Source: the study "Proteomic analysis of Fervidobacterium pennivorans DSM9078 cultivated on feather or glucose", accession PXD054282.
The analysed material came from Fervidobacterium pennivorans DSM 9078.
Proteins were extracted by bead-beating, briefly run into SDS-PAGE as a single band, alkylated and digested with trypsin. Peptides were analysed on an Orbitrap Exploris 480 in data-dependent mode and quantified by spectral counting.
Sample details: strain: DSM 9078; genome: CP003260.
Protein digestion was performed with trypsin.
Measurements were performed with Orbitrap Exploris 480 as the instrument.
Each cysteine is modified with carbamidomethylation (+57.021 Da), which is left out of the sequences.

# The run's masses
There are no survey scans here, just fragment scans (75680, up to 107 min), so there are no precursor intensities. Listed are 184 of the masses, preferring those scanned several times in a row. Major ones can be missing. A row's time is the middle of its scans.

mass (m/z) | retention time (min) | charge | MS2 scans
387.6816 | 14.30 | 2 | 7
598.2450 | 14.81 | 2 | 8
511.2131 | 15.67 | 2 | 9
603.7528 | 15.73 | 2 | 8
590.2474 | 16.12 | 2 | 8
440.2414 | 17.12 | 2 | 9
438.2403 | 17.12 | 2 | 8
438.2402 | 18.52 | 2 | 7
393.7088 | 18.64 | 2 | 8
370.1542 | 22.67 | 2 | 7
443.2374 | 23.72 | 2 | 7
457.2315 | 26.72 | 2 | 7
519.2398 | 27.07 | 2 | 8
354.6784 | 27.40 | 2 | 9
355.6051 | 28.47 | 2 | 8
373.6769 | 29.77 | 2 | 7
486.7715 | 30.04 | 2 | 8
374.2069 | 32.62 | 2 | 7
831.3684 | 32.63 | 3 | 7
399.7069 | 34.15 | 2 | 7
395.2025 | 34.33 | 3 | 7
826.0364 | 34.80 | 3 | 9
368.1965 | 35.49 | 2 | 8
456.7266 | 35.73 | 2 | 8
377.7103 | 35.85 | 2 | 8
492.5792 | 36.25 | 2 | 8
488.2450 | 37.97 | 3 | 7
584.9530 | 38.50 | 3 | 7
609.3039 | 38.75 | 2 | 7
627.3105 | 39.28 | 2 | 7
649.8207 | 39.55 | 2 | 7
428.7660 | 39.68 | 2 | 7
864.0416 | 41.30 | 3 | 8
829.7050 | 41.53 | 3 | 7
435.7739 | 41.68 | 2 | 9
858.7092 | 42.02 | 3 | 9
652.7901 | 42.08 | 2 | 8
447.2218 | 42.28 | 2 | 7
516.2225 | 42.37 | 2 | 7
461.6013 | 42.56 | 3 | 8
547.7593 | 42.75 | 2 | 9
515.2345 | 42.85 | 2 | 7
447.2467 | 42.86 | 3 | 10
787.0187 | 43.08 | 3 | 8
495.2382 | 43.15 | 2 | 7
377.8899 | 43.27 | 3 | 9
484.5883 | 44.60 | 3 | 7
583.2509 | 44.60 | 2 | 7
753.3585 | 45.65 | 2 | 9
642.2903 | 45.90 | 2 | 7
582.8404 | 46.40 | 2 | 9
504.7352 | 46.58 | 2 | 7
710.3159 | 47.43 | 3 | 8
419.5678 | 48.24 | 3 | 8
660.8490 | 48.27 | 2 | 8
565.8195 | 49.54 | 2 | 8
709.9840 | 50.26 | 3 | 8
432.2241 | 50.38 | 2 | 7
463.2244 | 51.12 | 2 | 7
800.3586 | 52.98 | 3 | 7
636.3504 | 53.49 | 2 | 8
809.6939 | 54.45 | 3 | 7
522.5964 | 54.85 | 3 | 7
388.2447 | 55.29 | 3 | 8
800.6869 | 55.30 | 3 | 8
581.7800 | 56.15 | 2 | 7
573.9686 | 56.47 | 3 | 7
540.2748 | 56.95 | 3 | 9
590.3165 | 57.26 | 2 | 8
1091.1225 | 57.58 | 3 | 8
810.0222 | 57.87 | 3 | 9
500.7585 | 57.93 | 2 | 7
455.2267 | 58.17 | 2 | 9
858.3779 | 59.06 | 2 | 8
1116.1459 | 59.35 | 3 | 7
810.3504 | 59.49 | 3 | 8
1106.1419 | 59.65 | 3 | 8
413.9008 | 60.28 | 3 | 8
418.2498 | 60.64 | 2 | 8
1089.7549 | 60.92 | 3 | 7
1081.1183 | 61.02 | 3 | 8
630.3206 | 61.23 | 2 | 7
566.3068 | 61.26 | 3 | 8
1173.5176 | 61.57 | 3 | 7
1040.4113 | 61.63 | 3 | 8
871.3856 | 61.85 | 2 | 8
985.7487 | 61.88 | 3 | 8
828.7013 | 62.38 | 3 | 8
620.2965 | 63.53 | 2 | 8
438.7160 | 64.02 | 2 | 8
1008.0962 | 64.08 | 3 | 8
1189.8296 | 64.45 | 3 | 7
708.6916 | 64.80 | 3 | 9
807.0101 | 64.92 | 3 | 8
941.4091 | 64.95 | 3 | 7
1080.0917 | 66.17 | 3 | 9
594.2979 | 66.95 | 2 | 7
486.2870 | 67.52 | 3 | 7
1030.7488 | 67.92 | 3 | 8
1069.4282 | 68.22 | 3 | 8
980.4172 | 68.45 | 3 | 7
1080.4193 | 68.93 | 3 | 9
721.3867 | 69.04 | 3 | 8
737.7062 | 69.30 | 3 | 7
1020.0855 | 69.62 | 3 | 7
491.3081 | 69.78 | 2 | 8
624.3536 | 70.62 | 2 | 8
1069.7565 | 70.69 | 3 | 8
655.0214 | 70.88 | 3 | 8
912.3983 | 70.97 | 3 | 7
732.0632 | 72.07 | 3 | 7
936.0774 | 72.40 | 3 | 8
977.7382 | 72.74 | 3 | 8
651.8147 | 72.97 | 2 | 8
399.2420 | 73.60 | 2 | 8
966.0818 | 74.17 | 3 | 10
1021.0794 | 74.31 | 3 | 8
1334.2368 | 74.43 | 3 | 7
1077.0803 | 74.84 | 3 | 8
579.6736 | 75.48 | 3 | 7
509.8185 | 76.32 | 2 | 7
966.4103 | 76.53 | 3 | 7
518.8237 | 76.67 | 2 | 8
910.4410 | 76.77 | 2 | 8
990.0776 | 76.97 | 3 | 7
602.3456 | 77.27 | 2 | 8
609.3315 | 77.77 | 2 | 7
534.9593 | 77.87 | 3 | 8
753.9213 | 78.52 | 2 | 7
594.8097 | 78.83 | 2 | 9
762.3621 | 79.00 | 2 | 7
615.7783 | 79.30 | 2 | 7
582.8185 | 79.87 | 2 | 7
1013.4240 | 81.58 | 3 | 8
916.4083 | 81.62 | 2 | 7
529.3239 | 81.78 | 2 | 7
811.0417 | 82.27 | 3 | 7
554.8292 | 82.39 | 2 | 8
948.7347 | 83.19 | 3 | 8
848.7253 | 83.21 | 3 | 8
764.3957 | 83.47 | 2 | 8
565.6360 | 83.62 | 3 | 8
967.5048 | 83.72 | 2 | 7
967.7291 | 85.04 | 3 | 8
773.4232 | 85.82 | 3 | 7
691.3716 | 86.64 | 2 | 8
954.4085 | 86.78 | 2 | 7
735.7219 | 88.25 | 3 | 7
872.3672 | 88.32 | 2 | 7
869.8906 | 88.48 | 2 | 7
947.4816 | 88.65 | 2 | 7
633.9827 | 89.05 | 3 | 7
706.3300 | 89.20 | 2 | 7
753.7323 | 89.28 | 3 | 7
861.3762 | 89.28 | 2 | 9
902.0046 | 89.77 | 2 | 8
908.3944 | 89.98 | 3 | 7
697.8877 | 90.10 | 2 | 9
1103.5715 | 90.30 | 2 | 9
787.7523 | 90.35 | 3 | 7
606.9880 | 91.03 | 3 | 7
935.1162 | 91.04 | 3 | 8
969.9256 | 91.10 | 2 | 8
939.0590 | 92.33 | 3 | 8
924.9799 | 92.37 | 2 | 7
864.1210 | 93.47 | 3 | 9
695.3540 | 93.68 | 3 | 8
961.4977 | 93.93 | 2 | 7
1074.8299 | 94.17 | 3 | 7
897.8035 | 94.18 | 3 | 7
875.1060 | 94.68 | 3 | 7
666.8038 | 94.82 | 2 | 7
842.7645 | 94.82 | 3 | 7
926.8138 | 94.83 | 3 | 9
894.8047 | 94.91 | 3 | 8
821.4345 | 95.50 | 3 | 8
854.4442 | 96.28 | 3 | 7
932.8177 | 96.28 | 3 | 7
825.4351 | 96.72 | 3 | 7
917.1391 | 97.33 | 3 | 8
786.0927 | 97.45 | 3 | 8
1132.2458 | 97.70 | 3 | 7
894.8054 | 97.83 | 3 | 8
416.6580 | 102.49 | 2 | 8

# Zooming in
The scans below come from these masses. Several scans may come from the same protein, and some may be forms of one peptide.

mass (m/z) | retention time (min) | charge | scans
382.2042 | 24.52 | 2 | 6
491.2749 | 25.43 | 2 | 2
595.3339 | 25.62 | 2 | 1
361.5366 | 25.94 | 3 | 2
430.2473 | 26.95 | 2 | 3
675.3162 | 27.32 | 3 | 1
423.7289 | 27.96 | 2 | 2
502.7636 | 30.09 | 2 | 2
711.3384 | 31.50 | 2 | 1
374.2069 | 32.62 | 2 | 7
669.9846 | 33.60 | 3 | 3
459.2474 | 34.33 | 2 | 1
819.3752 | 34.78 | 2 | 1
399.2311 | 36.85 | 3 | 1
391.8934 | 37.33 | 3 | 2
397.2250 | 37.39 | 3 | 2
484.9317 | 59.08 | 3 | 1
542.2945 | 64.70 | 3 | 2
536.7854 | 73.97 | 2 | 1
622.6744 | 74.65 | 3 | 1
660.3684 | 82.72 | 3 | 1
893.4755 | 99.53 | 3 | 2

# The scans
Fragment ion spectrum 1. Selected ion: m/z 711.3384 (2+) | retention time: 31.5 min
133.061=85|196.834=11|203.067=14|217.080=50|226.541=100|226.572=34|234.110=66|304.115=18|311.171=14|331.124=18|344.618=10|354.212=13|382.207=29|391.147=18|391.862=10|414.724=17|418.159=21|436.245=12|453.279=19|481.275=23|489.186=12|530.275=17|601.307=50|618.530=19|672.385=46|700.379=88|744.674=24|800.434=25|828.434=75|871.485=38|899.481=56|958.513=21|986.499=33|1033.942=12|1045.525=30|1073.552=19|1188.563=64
Annotated peaks:
mz,ion
133.061,y1
203.067,SD internal
217.080,y2-NH3
234.110,y2
304.115,SDT internal
331.124,y3-H2O
391.147,SSDT internal
414.724,b7^2
418.159,y4-H2O
530.275,b4
601.307,b5
672.385,a6
700.379,b6
828.434,b7
871.485,a8
899.481,b8
958.513,a9
986.499,b9
1073.552,b10
1188.563,b11
Potential peptides:
#1 MRELAVQASSDTN | confident, 99%

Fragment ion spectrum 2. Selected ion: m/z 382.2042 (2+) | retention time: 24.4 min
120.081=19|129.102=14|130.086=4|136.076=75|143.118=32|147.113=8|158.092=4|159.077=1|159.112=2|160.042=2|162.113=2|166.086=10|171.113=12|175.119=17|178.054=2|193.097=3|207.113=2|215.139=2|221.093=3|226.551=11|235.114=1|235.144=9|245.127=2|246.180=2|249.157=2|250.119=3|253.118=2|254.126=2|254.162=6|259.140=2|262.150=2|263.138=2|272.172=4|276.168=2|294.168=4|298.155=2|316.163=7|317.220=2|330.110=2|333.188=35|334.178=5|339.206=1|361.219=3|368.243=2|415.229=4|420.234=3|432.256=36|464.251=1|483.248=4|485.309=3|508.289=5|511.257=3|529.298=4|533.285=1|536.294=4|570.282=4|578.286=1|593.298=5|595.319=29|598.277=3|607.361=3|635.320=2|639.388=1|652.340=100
Annotated peaks:
mz,ion
129.102,y1-H2O
130.086,y1-NH3
143.118,a2
147.113,y1
171.113,b2
246.180,y2
317.220,y3
464.251,y4
529.298,y5-CH4SO
593.298,y5
Potential peptides:
#1 GLEM(ox)AVK | fairly confident, 90%
Probable second peptide in the scan: RHLEVFVSR, 3+, precursor 381.55. Ions: y1 175.119, y2 262.150, b2 294.168, y3 361.219, y4 508.289, b4 536.294, y5 607.361

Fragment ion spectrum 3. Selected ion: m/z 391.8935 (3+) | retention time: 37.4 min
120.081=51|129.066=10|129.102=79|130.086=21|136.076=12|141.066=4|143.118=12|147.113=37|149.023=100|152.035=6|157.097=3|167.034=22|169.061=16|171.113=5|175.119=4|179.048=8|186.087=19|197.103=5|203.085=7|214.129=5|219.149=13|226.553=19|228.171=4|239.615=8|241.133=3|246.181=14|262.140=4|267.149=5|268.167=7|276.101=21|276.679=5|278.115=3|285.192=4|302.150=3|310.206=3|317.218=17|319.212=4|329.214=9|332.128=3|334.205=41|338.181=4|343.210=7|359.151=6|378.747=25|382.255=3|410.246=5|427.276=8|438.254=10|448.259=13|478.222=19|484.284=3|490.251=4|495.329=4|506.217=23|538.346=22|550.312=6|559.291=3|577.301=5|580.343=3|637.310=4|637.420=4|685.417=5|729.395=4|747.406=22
Compared with scan 2, this peptide measures about 410.26 Da heavier. Shared peaks include that scan's y1, y2 and y3.
Annotated peaks:
mz,ion
129.102,y1-H2O
130.086,y1-NH3
147.113,y1
169.061,b2-NH3
186.087,b2
228.171,y2-H2O
246.181,y2
317.218,y3
332.128,EMA internal
438.254,y8^2
448.259,y4
484.284,b5
550.312,y10-NH3^2
559.291,y5-H2O
577.301,y5
580.343,b6-NH3
729.395,y7-H2O
747.406,y7
Potential peptides:
#1 GQIKGLEMAVK | confident, 99%

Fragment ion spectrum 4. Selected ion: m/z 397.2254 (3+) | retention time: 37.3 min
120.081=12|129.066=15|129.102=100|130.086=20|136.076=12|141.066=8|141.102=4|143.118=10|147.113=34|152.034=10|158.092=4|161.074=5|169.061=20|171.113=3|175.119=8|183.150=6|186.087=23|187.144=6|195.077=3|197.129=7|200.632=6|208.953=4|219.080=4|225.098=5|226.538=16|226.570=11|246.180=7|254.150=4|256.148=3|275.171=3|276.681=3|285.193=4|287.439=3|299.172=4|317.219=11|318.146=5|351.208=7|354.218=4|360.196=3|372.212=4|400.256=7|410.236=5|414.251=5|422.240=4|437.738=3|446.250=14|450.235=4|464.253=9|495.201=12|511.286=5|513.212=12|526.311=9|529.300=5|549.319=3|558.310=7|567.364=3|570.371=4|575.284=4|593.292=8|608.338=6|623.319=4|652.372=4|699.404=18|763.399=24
Compared with scan 3, the neutral mass is about 16.00 Da heavier. The peaks in common include that scan's b2, y1, y2 and y3. Shifted by that mass, divided by the ion's charge: that scan's y4 to 464.253, y5 to 593.292, y7 to 763.399, y8^2 to 446.250.
Annotated peaks:
mz,ion
129.102,y1-H2O
130.086,y1-NH3
147.113,y1
158.092,a2
169.061,b2-NH3
186.087,b2
246.180,y2
299.172,b3
317.219,y3
318.146,M(ox)AV internal
400.256,y4-CH4SO
410.236,b4-NH3
414.251,y8-CH4SO^2
437.738,y8-NH3^2
446.250,y8^2
464.253,y4
529.300,y5-CH4SO
558.310,y10-NH3^2
575.284,y5-H2O
593.292,y5
699.404,y7-CH4SO
763.399,y7
Potential peptides:
#1 GQIKGLEM(ox)AVK | confident, 99%

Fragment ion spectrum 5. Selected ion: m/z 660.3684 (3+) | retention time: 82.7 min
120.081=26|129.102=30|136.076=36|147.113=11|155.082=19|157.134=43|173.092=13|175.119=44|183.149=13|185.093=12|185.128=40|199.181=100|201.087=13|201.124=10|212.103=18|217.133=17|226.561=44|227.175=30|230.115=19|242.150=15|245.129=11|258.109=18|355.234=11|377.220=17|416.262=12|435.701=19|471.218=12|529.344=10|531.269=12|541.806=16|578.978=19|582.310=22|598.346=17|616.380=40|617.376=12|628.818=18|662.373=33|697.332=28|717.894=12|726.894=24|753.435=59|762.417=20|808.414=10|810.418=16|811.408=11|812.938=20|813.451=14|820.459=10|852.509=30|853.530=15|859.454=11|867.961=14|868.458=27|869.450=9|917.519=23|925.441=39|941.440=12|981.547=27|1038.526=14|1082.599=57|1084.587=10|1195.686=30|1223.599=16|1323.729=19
Annotated peaks:
mz,ion
155.082,TA-H2O internal
157.134,AL-CO internal
173.092,TA internal
175.119,y1
185.128,AL internal
199.181,a2
201.087,AE internal
201.124,SI internal
212.103,QT-H2O internal
227.175,b2
230.115,QT internal
242.150,IQ internal
258.109,AEG internal
355.234,b3
377.220,y6^2
416.262,y3
529.344,y4
541.806,y9^2
598.346,y10^2
616.380,y5
662.373,y12^2
717.894,y13-H2O^2
726.894,y13^2
753.435,y6
762.417,y14^2
812.938,y15^2
852.509,y7
867.961,y16-H2O^2
868.458,y16-NH3^2
981.547,y8
1082.599,y9
1195.686,y10
1323.729,y12
Potential peptides:
#1 LIQTAEGALTEVHSILQR | confident, 99%

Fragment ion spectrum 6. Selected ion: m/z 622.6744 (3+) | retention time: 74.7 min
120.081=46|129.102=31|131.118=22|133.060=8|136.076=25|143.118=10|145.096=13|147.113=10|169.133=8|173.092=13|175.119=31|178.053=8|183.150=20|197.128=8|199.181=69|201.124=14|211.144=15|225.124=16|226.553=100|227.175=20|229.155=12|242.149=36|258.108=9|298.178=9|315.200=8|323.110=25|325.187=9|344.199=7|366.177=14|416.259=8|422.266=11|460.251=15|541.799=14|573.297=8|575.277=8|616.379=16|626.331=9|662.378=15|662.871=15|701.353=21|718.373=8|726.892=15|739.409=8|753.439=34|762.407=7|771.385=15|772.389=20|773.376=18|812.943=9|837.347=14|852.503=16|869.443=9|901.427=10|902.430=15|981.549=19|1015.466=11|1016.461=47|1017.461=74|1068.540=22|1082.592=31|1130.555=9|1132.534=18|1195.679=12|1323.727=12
Relative to scan 5, this peptide measures about 113.08 Da lighter. Recurring here: that scan's y9, y9^2, y10, y12, y12^2, y13^2, y14^2 and y15^2. Moved by the same mass: that scan's b3 to 242.149 (b2 here).
Annotated peaks:
mz,ion
175.119,y1
225.124,b2-NH3
242.149,b2
258.108,AEG internal
315.200,a3
325.187,b3-H2O
366.177,EVH internal
416.259,y3
541.799,y9^2
616.379,y5
662.378,y12^2
718.373,y13-NH3^2
726.892,y13^2
753.439,y6
762.407,y14^2
812.943,y15^2
852.503,y7
981.549,y8
1082.592,y9
1195.679,y10
1323.727,y12
Potential peptides:
#1 IQTAEGALTEVHSILQR | confident, 99%

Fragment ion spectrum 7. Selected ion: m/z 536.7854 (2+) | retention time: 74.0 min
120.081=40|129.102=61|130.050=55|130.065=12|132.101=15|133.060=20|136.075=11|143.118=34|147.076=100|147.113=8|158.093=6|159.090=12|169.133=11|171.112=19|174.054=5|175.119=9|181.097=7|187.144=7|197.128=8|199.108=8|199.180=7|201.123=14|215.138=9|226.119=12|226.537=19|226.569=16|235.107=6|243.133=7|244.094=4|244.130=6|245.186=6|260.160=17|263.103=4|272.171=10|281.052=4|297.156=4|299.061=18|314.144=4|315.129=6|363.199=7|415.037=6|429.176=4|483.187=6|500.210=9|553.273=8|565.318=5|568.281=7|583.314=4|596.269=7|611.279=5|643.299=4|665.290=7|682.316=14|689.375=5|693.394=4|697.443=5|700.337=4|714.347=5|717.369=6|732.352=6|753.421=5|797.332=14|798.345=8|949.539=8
Annotated peaks:
mz,ion
130.050,y1-NH3
147.076,y1
158.093,a2
243.133,y2-NH3
260.160,y2
314.144,b3
315.129,AQD internal
429.176,b4
483.187,b5-NH3
500.210,b5
596.269,b6-NH3
682.316,b7-H2O
Potential peptides:
#1 NAQDAISLIQ | confident, 99%

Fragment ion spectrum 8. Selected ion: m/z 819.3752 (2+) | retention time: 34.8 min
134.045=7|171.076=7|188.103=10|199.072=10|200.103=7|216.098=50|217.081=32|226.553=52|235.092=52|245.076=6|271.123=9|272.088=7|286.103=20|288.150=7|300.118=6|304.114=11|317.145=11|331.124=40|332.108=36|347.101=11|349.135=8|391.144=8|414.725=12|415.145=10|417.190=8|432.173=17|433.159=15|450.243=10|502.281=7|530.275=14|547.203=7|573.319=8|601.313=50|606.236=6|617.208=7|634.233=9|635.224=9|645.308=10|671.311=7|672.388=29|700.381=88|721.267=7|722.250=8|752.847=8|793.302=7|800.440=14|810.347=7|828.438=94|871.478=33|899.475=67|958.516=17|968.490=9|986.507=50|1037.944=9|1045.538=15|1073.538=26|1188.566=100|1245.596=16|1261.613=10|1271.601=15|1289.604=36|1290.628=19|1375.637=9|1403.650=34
Compared with scan 1, the neutral mass is about 216.07 Da heavier. Shared peaks include that scan's b5, b6, b7, b7^2, b8, b9, b10 and b11. Moved by the same mass: scan 1's y1 to 349.135 (y3 here).
Annotated peaks:
mz,ion
134.045,y1
188.103,TN-CO internal
200.103,QA internal
216.098,TN internal
217.081,y2-H2O
235.092,y2
271.123,b2-NH3
286.103,SDT-H2O internal
288.150,b2
304.114,SDT internal
317.145,TNT internal
331.124,y3-H2O
332.108,y3-NH3
349.135,y3
391.144,SSDT internal
414.725,b7^2
417.190,b3
432.173,y4-H2O
433.159,y4-NH3
450.243,b8^2
502.281,a4
530.275,b4
547.203,y5-H2O
573.319,a5
601.313,b5
634.233,y6-H2O
635.224,y6-NH3
645.308,b12^2
672.388,a6
700.381,b6
721.267,y7-H2O
722.250,y7-NH3
752.847,b14^2
800.440,a7
828.438,b7
871.478,a8
899.475,b8
958.516,a9
968.490,b9-H2O
986.507,b9
1045.538,a10
1073.538,b10
1188.566,b11
1261.613,a12
1271.601,b12-H2O
1289.604,b12
1403.650,b13
Potential peptides:
#1 MRELAVQASSDTNTD | confident, 99%

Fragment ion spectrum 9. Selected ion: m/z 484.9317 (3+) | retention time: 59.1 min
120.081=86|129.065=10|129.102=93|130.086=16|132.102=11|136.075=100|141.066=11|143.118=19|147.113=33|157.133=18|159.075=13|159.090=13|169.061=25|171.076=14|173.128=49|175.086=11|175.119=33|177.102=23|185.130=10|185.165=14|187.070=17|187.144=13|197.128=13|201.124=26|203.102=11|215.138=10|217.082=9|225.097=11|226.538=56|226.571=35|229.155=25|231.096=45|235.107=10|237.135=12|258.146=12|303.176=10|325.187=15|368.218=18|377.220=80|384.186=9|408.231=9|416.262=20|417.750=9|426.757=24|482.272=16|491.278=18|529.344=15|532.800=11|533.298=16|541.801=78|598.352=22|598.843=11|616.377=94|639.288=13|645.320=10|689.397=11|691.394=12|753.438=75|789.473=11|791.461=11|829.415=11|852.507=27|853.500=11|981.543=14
Compared with scan 6, this peptide measures about 413.23 Da lighter. The peaks in common include that scan's y1, y3, y5, y6, y7, y8 and y9^2.
Annotated peaks:
mz,ion
129.065,GA internal
157.133,AL-CO internal
159.075,a2
169.061,b2-H2O
173.128,SI-CO internal
175.119,y1
185.130,AL internal
187.070,b2
187.144,LT-CO internal
197.128,LT-H2O internal
201.124,SI internal
203.102,TE-CO internal
215.138,LT internal
225.097,HS internal
231.096,TE internal
237.135,VH internal
303.176,y2
368.218,y6-H2O^2
377.220,y6^2
416.262,y3
417.750,y7-H2O^2
426.757,y7^2
482.272,y8-H2O^2
491.278,y8^2
529.344,y4
532.800,y9-H2O^2
541.801,y9^2
598.352,y10^2
616.377,y5
753.438,y6
852.507,y7
981.543,y8
Potential peptides:
#1 EGALTEVHSILQR | confident, 99%

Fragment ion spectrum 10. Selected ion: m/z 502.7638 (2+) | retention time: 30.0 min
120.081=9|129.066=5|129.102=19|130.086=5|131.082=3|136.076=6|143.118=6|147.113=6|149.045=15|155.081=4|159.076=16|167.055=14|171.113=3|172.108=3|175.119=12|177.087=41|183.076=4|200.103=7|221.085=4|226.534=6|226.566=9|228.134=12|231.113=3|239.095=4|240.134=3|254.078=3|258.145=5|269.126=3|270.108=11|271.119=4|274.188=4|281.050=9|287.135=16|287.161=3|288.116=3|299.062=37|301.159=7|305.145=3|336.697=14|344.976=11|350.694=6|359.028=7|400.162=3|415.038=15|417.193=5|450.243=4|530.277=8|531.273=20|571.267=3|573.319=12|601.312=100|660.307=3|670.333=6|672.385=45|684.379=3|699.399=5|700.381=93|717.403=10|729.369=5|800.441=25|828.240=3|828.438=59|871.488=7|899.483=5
Against scan 1, this peptide measures about 417.15 Da lighter. The peaks in common include that scan's b4, b5, b6, b7 and b8.
Annotated peaks:
mz,ion
143.118,AV-CO internal
159.076,y2-H2O
171.113,AV internal
172.108,QA-CO internal
177.087,y2
200.103,QA internal
228.134,VQ internal
271.119,b2-NH3
287.135,y3-H2O
288.116,y3-NH3
301.159,b5^2
305.145,y3
350.694,b6^2
400.162,b3-NH3
417.193,b3
450.243,b8^2
530.277,b4
573.319,a5
601.312,b5
672.385,a6
700.381,b6
800.441,a7
828.438,b7
899.483,b8
Potential peptides:
#1 MRELAVQAS | confident, 99%

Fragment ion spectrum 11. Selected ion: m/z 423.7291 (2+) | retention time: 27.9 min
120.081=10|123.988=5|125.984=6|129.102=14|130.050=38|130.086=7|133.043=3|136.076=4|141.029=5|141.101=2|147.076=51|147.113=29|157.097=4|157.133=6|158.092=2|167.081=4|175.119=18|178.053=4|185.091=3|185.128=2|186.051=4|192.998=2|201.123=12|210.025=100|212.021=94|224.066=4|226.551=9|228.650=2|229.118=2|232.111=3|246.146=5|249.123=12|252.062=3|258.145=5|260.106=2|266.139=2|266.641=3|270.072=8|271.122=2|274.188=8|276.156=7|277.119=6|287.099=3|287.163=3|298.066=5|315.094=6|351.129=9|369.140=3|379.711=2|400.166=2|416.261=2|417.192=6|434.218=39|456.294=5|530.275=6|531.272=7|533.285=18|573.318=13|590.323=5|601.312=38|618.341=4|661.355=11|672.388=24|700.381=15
Relative to scan 10, the neutral mass is about 158.07 Da lighter. Recurring here: that scan's b3, b4, b5 and b6. Shifted by that mass: scan 10's y3 to 147.076 (y1 here).
Annotated peaks:
mz,ion
130.050,y1-NH3
147.076,y1
229.118,y2-NH3
246.146,y2
271.122,b2-NH3
400.166,b3-NH3
417.192,b3
530.275,b4
573.318,a5
601.312,b5
672.388,a6
700.381,b6
Potential peptides:
#1 MRELAVQ | fairly confident, 90%

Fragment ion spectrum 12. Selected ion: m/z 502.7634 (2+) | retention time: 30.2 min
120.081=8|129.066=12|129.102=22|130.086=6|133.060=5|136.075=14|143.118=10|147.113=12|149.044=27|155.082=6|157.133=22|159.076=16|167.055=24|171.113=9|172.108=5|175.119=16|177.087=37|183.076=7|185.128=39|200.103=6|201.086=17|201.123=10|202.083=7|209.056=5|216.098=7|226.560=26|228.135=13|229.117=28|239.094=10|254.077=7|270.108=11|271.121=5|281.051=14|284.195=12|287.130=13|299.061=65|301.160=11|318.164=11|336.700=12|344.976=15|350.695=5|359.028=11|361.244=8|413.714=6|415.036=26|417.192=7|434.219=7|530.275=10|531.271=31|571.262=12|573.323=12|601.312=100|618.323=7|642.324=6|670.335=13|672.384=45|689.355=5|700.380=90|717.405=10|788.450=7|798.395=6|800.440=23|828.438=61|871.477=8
Same precursor as scan 10 and at about the same time. Shared peaks include scan 10's b3, b4, b5, b5^2, b6, b6^2, b7 and y2.
Annotated peaks:
mz,ion
159.076,y2-H2O
177.087,y2
271.121,b2-NH3
284.195,LAV internal
301.160,b5^2
350.695,b6^2
417.192,b3
530.275,b4
601.312,b5
672.384,a6
700.380,b6
800.440,a7
828.438,b7
Potential peptides:
#1 MRELAVQAS | fairly confident, 95%

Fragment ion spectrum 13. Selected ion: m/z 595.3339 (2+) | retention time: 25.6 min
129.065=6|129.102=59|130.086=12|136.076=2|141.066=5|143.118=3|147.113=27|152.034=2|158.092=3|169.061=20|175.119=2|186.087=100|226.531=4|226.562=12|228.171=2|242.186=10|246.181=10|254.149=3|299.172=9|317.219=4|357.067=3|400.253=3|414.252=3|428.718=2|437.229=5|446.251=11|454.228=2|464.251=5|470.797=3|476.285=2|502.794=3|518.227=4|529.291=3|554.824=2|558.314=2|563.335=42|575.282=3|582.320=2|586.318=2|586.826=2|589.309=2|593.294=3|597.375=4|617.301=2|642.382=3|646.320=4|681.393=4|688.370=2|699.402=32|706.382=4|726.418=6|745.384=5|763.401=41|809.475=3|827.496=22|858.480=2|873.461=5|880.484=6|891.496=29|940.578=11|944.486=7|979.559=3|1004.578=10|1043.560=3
Same neutral mass as scan 4, in a different charge state, but 12 min earlier. Recurring here: that scan's b3, y1, y2, y3, y4, y5, y7 and y8^2.
Annotated peaks:
mz,ion
129.102,y1-H2O
130.086,y1-NH3
147.113,y1
158.092,a2
169.061,b2-NH3
186.087,b2
228.171,y2-H2O
242.186,IK internal
246.181,y2
299.172,b3
317.219,y3
400.253,y4-CH4SO
414.252,y8-CH4SO^2
428.718,b8-NH3^2
437.229,b8^2
446.251,y8^2
464.251,y4
470.797,y9-CH4SO^2
502.794,y9^2
558.314,y10-NH3^2
563.335,precursor-CH4SO^2
575.282,y5-H2O
586.826,precursor-NH3^2
593.294,y5
597.375,b6
642.382,y6-CH4SO
688.370,y6-H2O
699.402,y7-CH4SO
706.382,y6
726.418,b7
745.384,y7-H2O
763.401,y7
827.496,y8-CH4SO
873.461,b8
880.484,b9-CH4SO
891.496,y8
940.578,y9-CH4SO
944.486,b9
979.559,b10-CH4SO
1004.578,y9
1043.560,b10
Potential peptides:
#1 GQIKGLEM(ox)AVK | confident, 99%

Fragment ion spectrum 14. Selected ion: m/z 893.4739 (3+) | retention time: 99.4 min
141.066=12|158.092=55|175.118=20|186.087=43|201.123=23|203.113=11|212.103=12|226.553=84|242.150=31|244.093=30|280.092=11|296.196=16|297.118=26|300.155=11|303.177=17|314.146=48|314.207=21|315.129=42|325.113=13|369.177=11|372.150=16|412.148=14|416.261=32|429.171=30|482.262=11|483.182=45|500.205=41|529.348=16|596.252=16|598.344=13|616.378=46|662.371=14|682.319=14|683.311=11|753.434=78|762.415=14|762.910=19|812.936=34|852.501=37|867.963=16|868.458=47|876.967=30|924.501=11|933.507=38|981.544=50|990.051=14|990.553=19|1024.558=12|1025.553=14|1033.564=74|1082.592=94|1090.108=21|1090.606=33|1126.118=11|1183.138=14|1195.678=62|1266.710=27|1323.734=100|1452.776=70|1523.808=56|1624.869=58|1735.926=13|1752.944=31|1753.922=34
Compared with scan 5, this peptide measures about 699.32 Da heavier. Recurring here: that scan's y8, y9, y10, y10^2, y12, y12^2, y14^2 and y15^2.
Annotated peaks:
mz,ion
158.092,a2
175.118,y1
186.087,b2
201.123,IS internal
242.150,IQ internal
244.093,QD internal
296.196,ISL-H2O internal
297.118,b3-NH3
300.155,DAI internal
303.177,y2
314.146,b3
314.207,ISL internal
315.129,AQD internal
412.148,b4-NH3
416.261,y3
429.171,b4
483.182,b5-NH3
500.205,b5
529.348,y4
598.344,y10^2
616.378,y5
662.371,y12^2
682.319,b7-H2O
753.434,y6
762.415,y14^2
762.910,y14^2 isotope
812.936,y15^2
852.501,y7
867.963,y16-H2O^2
868.458,y16-NH3^2
876.967,y16^2
924.501,y17-H2O^2
933.507,y17^2
981.544,y8
990.051,y18^2
990.553,y18^2 isotope
1024.558,y19-H2O^2
1033.564,y19^2
1082.592,y9
1090.108,y20^2
1090.606,y20^2 isotope
1183.138,y22^2
1195.678,y10
1266.710,y11
1323.734,y12
1452.776,y13
1523.808,y14
1624.869,y15
Potential peptides:
#1 NAQDAISLIQTAEGALTEVHSILQR | confident, 99%

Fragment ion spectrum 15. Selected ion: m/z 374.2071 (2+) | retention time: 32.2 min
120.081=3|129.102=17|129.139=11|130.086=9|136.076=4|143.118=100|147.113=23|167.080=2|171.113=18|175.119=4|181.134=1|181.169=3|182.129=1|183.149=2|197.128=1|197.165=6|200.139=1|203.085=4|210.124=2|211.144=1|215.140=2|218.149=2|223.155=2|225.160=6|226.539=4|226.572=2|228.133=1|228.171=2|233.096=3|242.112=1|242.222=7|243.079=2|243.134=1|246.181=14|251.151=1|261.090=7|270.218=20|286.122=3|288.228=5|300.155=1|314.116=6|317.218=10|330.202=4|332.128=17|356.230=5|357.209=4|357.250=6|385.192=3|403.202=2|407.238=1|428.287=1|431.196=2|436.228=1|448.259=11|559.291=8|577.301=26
Compared with scan 2, the neutral mass is about 15.99 Da lighter. The peaks in common include that scan's b2, y1, y2 and y3. Moved by the same mass: scan 2's y4 to 448.259, y5 to 577.301.
Annotated peaks:
mz,ion
129.102,y1-H2O
130.086,y1-NH3
143.118,a2
147.113,y1
171.113,b2
203.085,MA internal
215.140,LE-CO internal
228.171,y2-H2O
233.096,EM-CO internal
243.079,EM-H2O internal
243.134,LE internal
246.181,y2
261.090,EM internal
300.155,b3
314.116,EMA-H2O internal
317.218,y3
332.128,EMA internal
403.202,a4
431.196,b4
448.259,y4
559.291,y5-H2O
577.301,y5
Potential peptides:
#1 GLEMAVK | fairly confident, 95%

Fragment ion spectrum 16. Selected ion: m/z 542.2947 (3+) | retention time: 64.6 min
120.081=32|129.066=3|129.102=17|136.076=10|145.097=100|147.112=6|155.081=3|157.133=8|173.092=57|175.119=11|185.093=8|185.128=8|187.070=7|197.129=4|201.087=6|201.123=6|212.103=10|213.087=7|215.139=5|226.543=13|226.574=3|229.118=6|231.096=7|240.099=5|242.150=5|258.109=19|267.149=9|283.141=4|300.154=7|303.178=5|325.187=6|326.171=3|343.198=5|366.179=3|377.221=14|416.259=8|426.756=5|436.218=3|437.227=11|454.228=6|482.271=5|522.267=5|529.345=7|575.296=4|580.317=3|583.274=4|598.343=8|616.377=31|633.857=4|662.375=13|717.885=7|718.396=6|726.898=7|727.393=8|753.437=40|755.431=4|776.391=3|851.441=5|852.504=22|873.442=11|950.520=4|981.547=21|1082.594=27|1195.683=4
Compared with scan 9, the neutral mass is about 172.09 Da heavier. Shared peaks include scan 9's y4, y5, y6, y6^2, y7, y7^2, y8 and y10^2.
Annotated peaks:
mz,ion
129.066,GA internal
145.097,a2
155.081,b2-H2O
157.133,AL-CO internal
173.092,b2
175.119,y1
185.128,AL internal
187.070,EG internal
197.129,LT-H2O internal
201.087,AE internal
201.123,SI internal
213.087,TE-H2O internal
215.139,LT internal
229.118,EV internal
231.096,TE internal
240.099,AEG-H2O internal
242.150,LQ internal
258.109,AEG internal
303.178,y2
343.198,GALT internal
366.179,EVH internal
377.221,y6^2
416.259,y3
426.756,y7^2
482.271,y8-H2O^2
529.345,y4
598.343,y10^2
616.377,y5
633.857,y11^2
662.375,y12^2
717.885,y13-H2O^2
726.898,y13^2
727.393,y13^2 isotope
753.437,y6
852.504,y7
981.547,y8
1082.594,y9
1195.683,y10
Potential peptides:
#1 TAEGALTEVHSILQR | confident, 99%

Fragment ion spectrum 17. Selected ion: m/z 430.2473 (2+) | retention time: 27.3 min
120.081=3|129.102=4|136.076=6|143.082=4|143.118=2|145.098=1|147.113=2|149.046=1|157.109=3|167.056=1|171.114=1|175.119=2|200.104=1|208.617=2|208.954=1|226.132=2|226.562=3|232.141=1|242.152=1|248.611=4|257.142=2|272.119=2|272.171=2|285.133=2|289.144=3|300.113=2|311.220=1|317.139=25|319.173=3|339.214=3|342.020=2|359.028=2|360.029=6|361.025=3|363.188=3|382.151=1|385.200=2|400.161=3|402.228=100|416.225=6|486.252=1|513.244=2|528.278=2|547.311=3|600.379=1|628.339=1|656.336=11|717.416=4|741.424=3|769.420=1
Annotated peaks:
mz,ion
129.102,y1-H2O
143.082,b2
147.113,y1
200.104,b3
363.188,y3
547.311,y5
717.416,y7
Potential peptides:
#1 AAGLAISEK | tentative, 60%

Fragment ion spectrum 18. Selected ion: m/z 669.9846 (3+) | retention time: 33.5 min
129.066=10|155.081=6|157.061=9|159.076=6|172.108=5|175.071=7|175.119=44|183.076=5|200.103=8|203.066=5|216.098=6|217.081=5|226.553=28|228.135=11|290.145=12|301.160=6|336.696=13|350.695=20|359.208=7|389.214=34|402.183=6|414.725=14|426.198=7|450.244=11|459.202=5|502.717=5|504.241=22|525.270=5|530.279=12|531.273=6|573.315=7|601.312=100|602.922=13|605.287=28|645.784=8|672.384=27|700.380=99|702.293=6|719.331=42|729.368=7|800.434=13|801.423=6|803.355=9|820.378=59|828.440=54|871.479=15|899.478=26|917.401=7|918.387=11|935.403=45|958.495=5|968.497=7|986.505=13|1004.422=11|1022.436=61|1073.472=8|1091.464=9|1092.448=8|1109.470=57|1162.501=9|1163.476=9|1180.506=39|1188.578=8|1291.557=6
Compared with scan 8, this peptide measures about 370.20 Da heavier. Shared peaks include that scan's b5, b6, b7, b7^2, b8, b8^2, b9 and b11. Shifted by that mass: scan 8's y1 to 504.241 (y4 here), y2 to 605.287 (y5 here), y3 to 719.331 (y6 here).
Annotated peaks:
mz,ion
157.061,SS-H2O internal
159.076,AS internal
172.108,QA-CO internal
175.071,SS internal
175.119,y1
200.103,QA internal
203.066,SD internal
216.098,TN internal
217.081,DT internal
228.135,VQ internal
290.145,y2
301.160,b5^2
350.695,b6^2
389.214,y3
402.183,y7-NH3^2
414.725,b7^2
450.244,b8^2
459.202,y8-H2O^2
502.717,y9-H2O^2
504.241,y4
530.279,b4
573.315,a5
601.312,b5
605.287,y5
645.784,y12-H2O^2
672.384,a6
700.380,b6
719.331,y6
803.355,y7-NH3
820.378,y7
828.440,b7
871.479,a8
899.478,b8
918.387,y8-NH3
935.403,y8
968.497,b9-H2O
986.505,b9
1004.422,y9-H2O
1022.436,y9
1091.464,y10-H2O
1092.448,y10-NH3
1109.470,y10
1162.501,y11-H2O
1163.476,y11-NH3
1180.506,y11
1188.578,b11
Potential peptides:
#1 MRELAVQASSDTNTDVDR | confident, 99%

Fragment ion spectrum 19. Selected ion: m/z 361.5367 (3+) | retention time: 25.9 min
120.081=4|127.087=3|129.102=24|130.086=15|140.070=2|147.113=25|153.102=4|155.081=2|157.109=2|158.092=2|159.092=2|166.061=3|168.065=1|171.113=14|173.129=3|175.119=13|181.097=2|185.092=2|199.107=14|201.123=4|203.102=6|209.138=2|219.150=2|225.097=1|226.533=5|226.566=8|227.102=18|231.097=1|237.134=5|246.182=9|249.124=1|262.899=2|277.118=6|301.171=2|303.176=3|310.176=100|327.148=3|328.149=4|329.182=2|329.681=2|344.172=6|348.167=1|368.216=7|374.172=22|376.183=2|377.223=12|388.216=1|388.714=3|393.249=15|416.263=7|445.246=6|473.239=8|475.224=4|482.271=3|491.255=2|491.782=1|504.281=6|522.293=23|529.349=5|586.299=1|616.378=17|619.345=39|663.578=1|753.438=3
Against scan 9, the neutral mass is about 370.18 Da lighter. The peaks in common include scan 9's y1, y2, y3, y4, y5, y6 and y6^2.
Annotated peaks:
mz,ion
157.109,y1-H2O
158.092,y1-NH3
175.119,y1
203.102,a2
231.097,b2
303.176,y2
368.216,y6-H2O^2
377.223,y6^2
416.263,y3
482.271,y8-H2O^2
529.349,y4
616.378,y5
753.438,y6
Potential peptides:
#1 TEVHSILQR | confident, 99%

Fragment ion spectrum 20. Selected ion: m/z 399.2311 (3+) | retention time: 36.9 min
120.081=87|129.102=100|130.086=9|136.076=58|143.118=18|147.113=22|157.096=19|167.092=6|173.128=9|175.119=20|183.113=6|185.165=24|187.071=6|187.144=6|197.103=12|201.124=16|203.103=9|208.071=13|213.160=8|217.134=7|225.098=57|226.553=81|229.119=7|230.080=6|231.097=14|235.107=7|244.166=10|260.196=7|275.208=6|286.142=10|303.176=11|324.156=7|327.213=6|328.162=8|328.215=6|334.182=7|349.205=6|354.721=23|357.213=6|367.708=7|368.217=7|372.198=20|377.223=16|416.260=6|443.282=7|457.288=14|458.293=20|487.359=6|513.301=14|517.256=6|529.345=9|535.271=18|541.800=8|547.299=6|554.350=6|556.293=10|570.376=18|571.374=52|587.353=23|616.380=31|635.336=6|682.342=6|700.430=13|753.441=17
Against scan 19, the neutral mass is about 113.08 Da heavier. Recurring here: scan 19's y1, y2, y3, y4, y5, y6 and y6^2.
Annotated peaks:
mz,ion
175.119,y1
187.144,a2
303.176,y2
368.217,y6-H2O^2
377.223,y6^2
416.260,y3
529.345,y4
541.800,y9^2
616.380,y5
753.441,y6
Potential peptides:
#1 LTEVHSILQR | fairly confident, 90%

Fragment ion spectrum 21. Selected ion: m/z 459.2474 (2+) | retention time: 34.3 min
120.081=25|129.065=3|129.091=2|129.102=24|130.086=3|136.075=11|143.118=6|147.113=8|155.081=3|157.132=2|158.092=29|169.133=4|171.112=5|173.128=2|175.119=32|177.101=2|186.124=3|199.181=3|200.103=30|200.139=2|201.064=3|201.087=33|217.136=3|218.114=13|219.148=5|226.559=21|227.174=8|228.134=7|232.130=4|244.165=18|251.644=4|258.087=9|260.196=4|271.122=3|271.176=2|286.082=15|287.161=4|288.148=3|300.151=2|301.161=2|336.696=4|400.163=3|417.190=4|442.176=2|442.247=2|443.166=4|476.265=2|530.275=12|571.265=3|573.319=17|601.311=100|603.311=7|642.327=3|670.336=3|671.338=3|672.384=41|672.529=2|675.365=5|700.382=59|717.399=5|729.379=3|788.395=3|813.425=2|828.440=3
Against scan 11, this peptide measures about 71.04 Da heavier. Recurring here: that scan's b3, b4, b5 and b6. Moved by the same mass: that scan's y1 to 218.114 (y2 here).
Annotated peaks:
mz,ion
200.103,y2-H2O
201.087,y2-NH3
218.114,y2
271.122,b2-NH3
288.148,b2
301.161,b5^2
400.163,b3-NH3
417.190,b3
530.275,b4
573.319,a5
601.311,b5
672.384,a6
700.382,b6
828.440,b7
Potential peptides:
#1 MRELAVQA | confident, 99%

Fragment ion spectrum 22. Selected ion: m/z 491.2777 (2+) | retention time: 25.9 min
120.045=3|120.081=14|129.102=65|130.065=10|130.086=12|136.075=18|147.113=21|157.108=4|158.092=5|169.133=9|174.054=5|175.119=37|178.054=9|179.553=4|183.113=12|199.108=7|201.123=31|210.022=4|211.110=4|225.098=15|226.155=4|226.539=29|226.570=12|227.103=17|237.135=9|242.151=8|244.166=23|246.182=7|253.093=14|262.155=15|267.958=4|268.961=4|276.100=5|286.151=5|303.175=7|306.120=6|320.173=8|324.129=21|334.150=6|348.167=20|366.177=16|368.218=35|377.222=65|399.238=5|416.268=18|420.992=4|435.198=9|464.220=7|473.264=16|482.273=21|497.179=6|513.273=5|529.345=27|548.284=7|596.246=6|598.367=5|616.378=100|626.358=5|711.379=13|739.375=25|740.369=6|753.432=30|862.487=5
Against scan 19, the neutral mass is about 101.05 Da lighter. Recurring here: scan 19's y1, y2, y4, y5, y6 and y6^2.
Annotated peaks:
mz,ion
157.108,y1-H2O
158.092,y1-NH3
175.119,y1
201.123,a2
211.110,b2-H2O
225.098,HS internal
237.135,VH internal
242.151,LQ internal
286.151,y2-NH3
303.175,y2
348.167,b3-H2O
366.177,b3
368.218,y6-H2O^2
377.222,y6^2
399.238,y3-NH3
435.198,b4-H2O
482.273,precursor-H2O^2
529.345,y4
548.284,b5-H2O
598.367,y5-H2O
616.378,y5
753.432,y6
Potential peptides:
#1 EVHSILQR | confident, 99%

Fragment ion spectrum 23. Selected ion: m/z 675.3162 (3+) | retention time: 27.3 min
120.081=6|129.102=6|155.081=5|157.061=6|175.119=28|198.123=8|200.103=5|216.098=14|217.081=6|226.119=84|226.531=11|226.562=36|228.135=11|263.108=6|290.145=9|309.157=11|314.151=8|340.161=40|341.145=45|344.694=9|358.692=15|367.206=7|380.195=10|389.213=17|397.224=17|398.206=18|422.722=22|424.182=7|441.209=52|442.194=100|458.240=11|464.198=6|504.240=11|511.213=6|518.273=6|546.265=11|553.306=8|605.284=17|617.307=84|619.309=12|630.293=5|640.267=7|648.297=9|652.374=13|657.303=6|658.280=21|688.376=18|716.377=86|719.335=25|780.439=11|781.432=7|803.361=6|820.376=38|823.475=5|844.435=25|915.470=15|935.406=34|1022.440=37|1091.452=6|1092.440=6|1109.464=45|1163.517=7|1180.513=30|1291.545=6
Against scan 18, this peptide measures about 15.99 Da heavier. Shared peaks include that scan's y4, y5, y6, y7, y8, y9, y10 and y11. Shifted by that mass, divided by the ion's charge: scan 18's b4 to 546.265, b5 to 617.307, b5^2 to 309.157, b6 to 716.377, b6^2 to 358.692.
Annotated peaks:
mz,ion
175.119,y1
200.103,QA internal
216.098,TN internal
217.081,DT internal
228.135,VQ internal
290.145,y2
309.157,b5^2
358.692,b6^2
389.213,y3
422.722,b7^2
458.240,b8^2
504.240,y4
518.273,a4
546.265,b4
553.306,b5-CH4SO
605.284,y5
617.307,b5
652.374,b6-CH4SO
688.376,a6
716.377,b6
719.335,y6
780.439,b7-CH4SO
803.361,y7-NH3
820.376,y7
844.435,b7
915.470,b8
935.406,y8
1022.440,y9
1091.452,y10-H2O
1092.440,y10-NH3
1109.464,y10
1180.513,y11
1291.545,y12-NH3
Potential peptides:
#1 M(ox)RELAVQASSDTNTDVDR | confident, 99%

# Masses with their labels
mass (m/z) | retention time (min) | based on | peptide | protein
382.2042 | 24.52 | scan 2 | GLEM(ox)AVK | Flagellin (H9UEF6)
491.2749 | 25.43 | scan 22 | EVHSILQR | Flagellin (H9UEF6)
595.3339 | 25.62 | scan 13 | GQIKGLEM(ox)AVK | Flagellin (H9UEF6)
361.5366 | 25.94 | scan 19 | TEVHSILQR | Flagellin (H9UEF6)
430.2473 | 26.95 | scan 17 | AAGLAISEK (uncertain) | Flagellin (H9UEF6), if the peptide is right
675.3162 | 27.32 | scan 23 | M(ox)RELAVQASSDTNTDVDR | Flagellin (H9UEF6)
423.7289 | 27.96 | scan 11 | MRELAVQ | Flagellin (H9UEF6)
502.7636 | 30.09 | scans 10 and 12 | MRELAVQAS | Flagellin (H9UEF6)
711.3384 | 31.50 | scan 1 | MRELAVQASSDTN | Flagellin (H9UEF6)
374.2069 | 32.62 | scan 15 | GLEMAVK | Flagellin (H9UEF6)
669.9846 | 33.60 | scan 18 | MRELAVQASSDTNTDVDR | Flagellin (H9UEF6)
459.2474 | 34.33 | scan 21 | MRELAVQA | Flagellin (H9UEF6)
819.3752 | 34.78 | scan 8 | MRELAVQASSDTNTD | Flagellin (H9UEF6)
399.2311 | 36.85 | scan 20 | LTEVHSILQR | Flagellin (H9UEF6)
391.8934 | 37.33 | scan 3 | GQIKGLEMAVK | Flagellin (H9UEF6)
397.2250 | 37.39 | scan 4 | GQIKGLEM(ox)AVK | Flagellin (H9UEF6)
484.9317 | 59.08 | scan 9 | EGALTEVHSILQR | Flagellin (H9UEF6)
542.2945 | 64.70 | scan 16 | TAEGALTEVHSILQR | Flagellin (H9UEF6)
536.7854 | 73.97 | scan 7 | NAQDAISLIQ | Flagellin (H9UEF6)
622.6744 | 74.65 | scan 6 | IQTAEGALTEVHSILQR | Flagellin (H9UEF6)
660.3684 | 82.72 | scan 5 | LIQTAEGALTEVHSILQR | Flagellin (H9UEF6)
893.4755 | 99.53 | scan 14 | NAQDAISLIQTAEGALTEVHSILQR | Flagellin (H9UEF6)

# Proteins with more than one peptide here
- Scans 1, 2, 3, 4, 5, 6, 7, 8, 9, 10, 11, 12, 13, 14, 15, 16, 18, 19, 20, 21, 22 and 23: 17 peptides of Flagellin (Ferpe_1849, H9UEF6). These scans cover residues 54-107 of its 388 residues. Scan 17 may belong here too.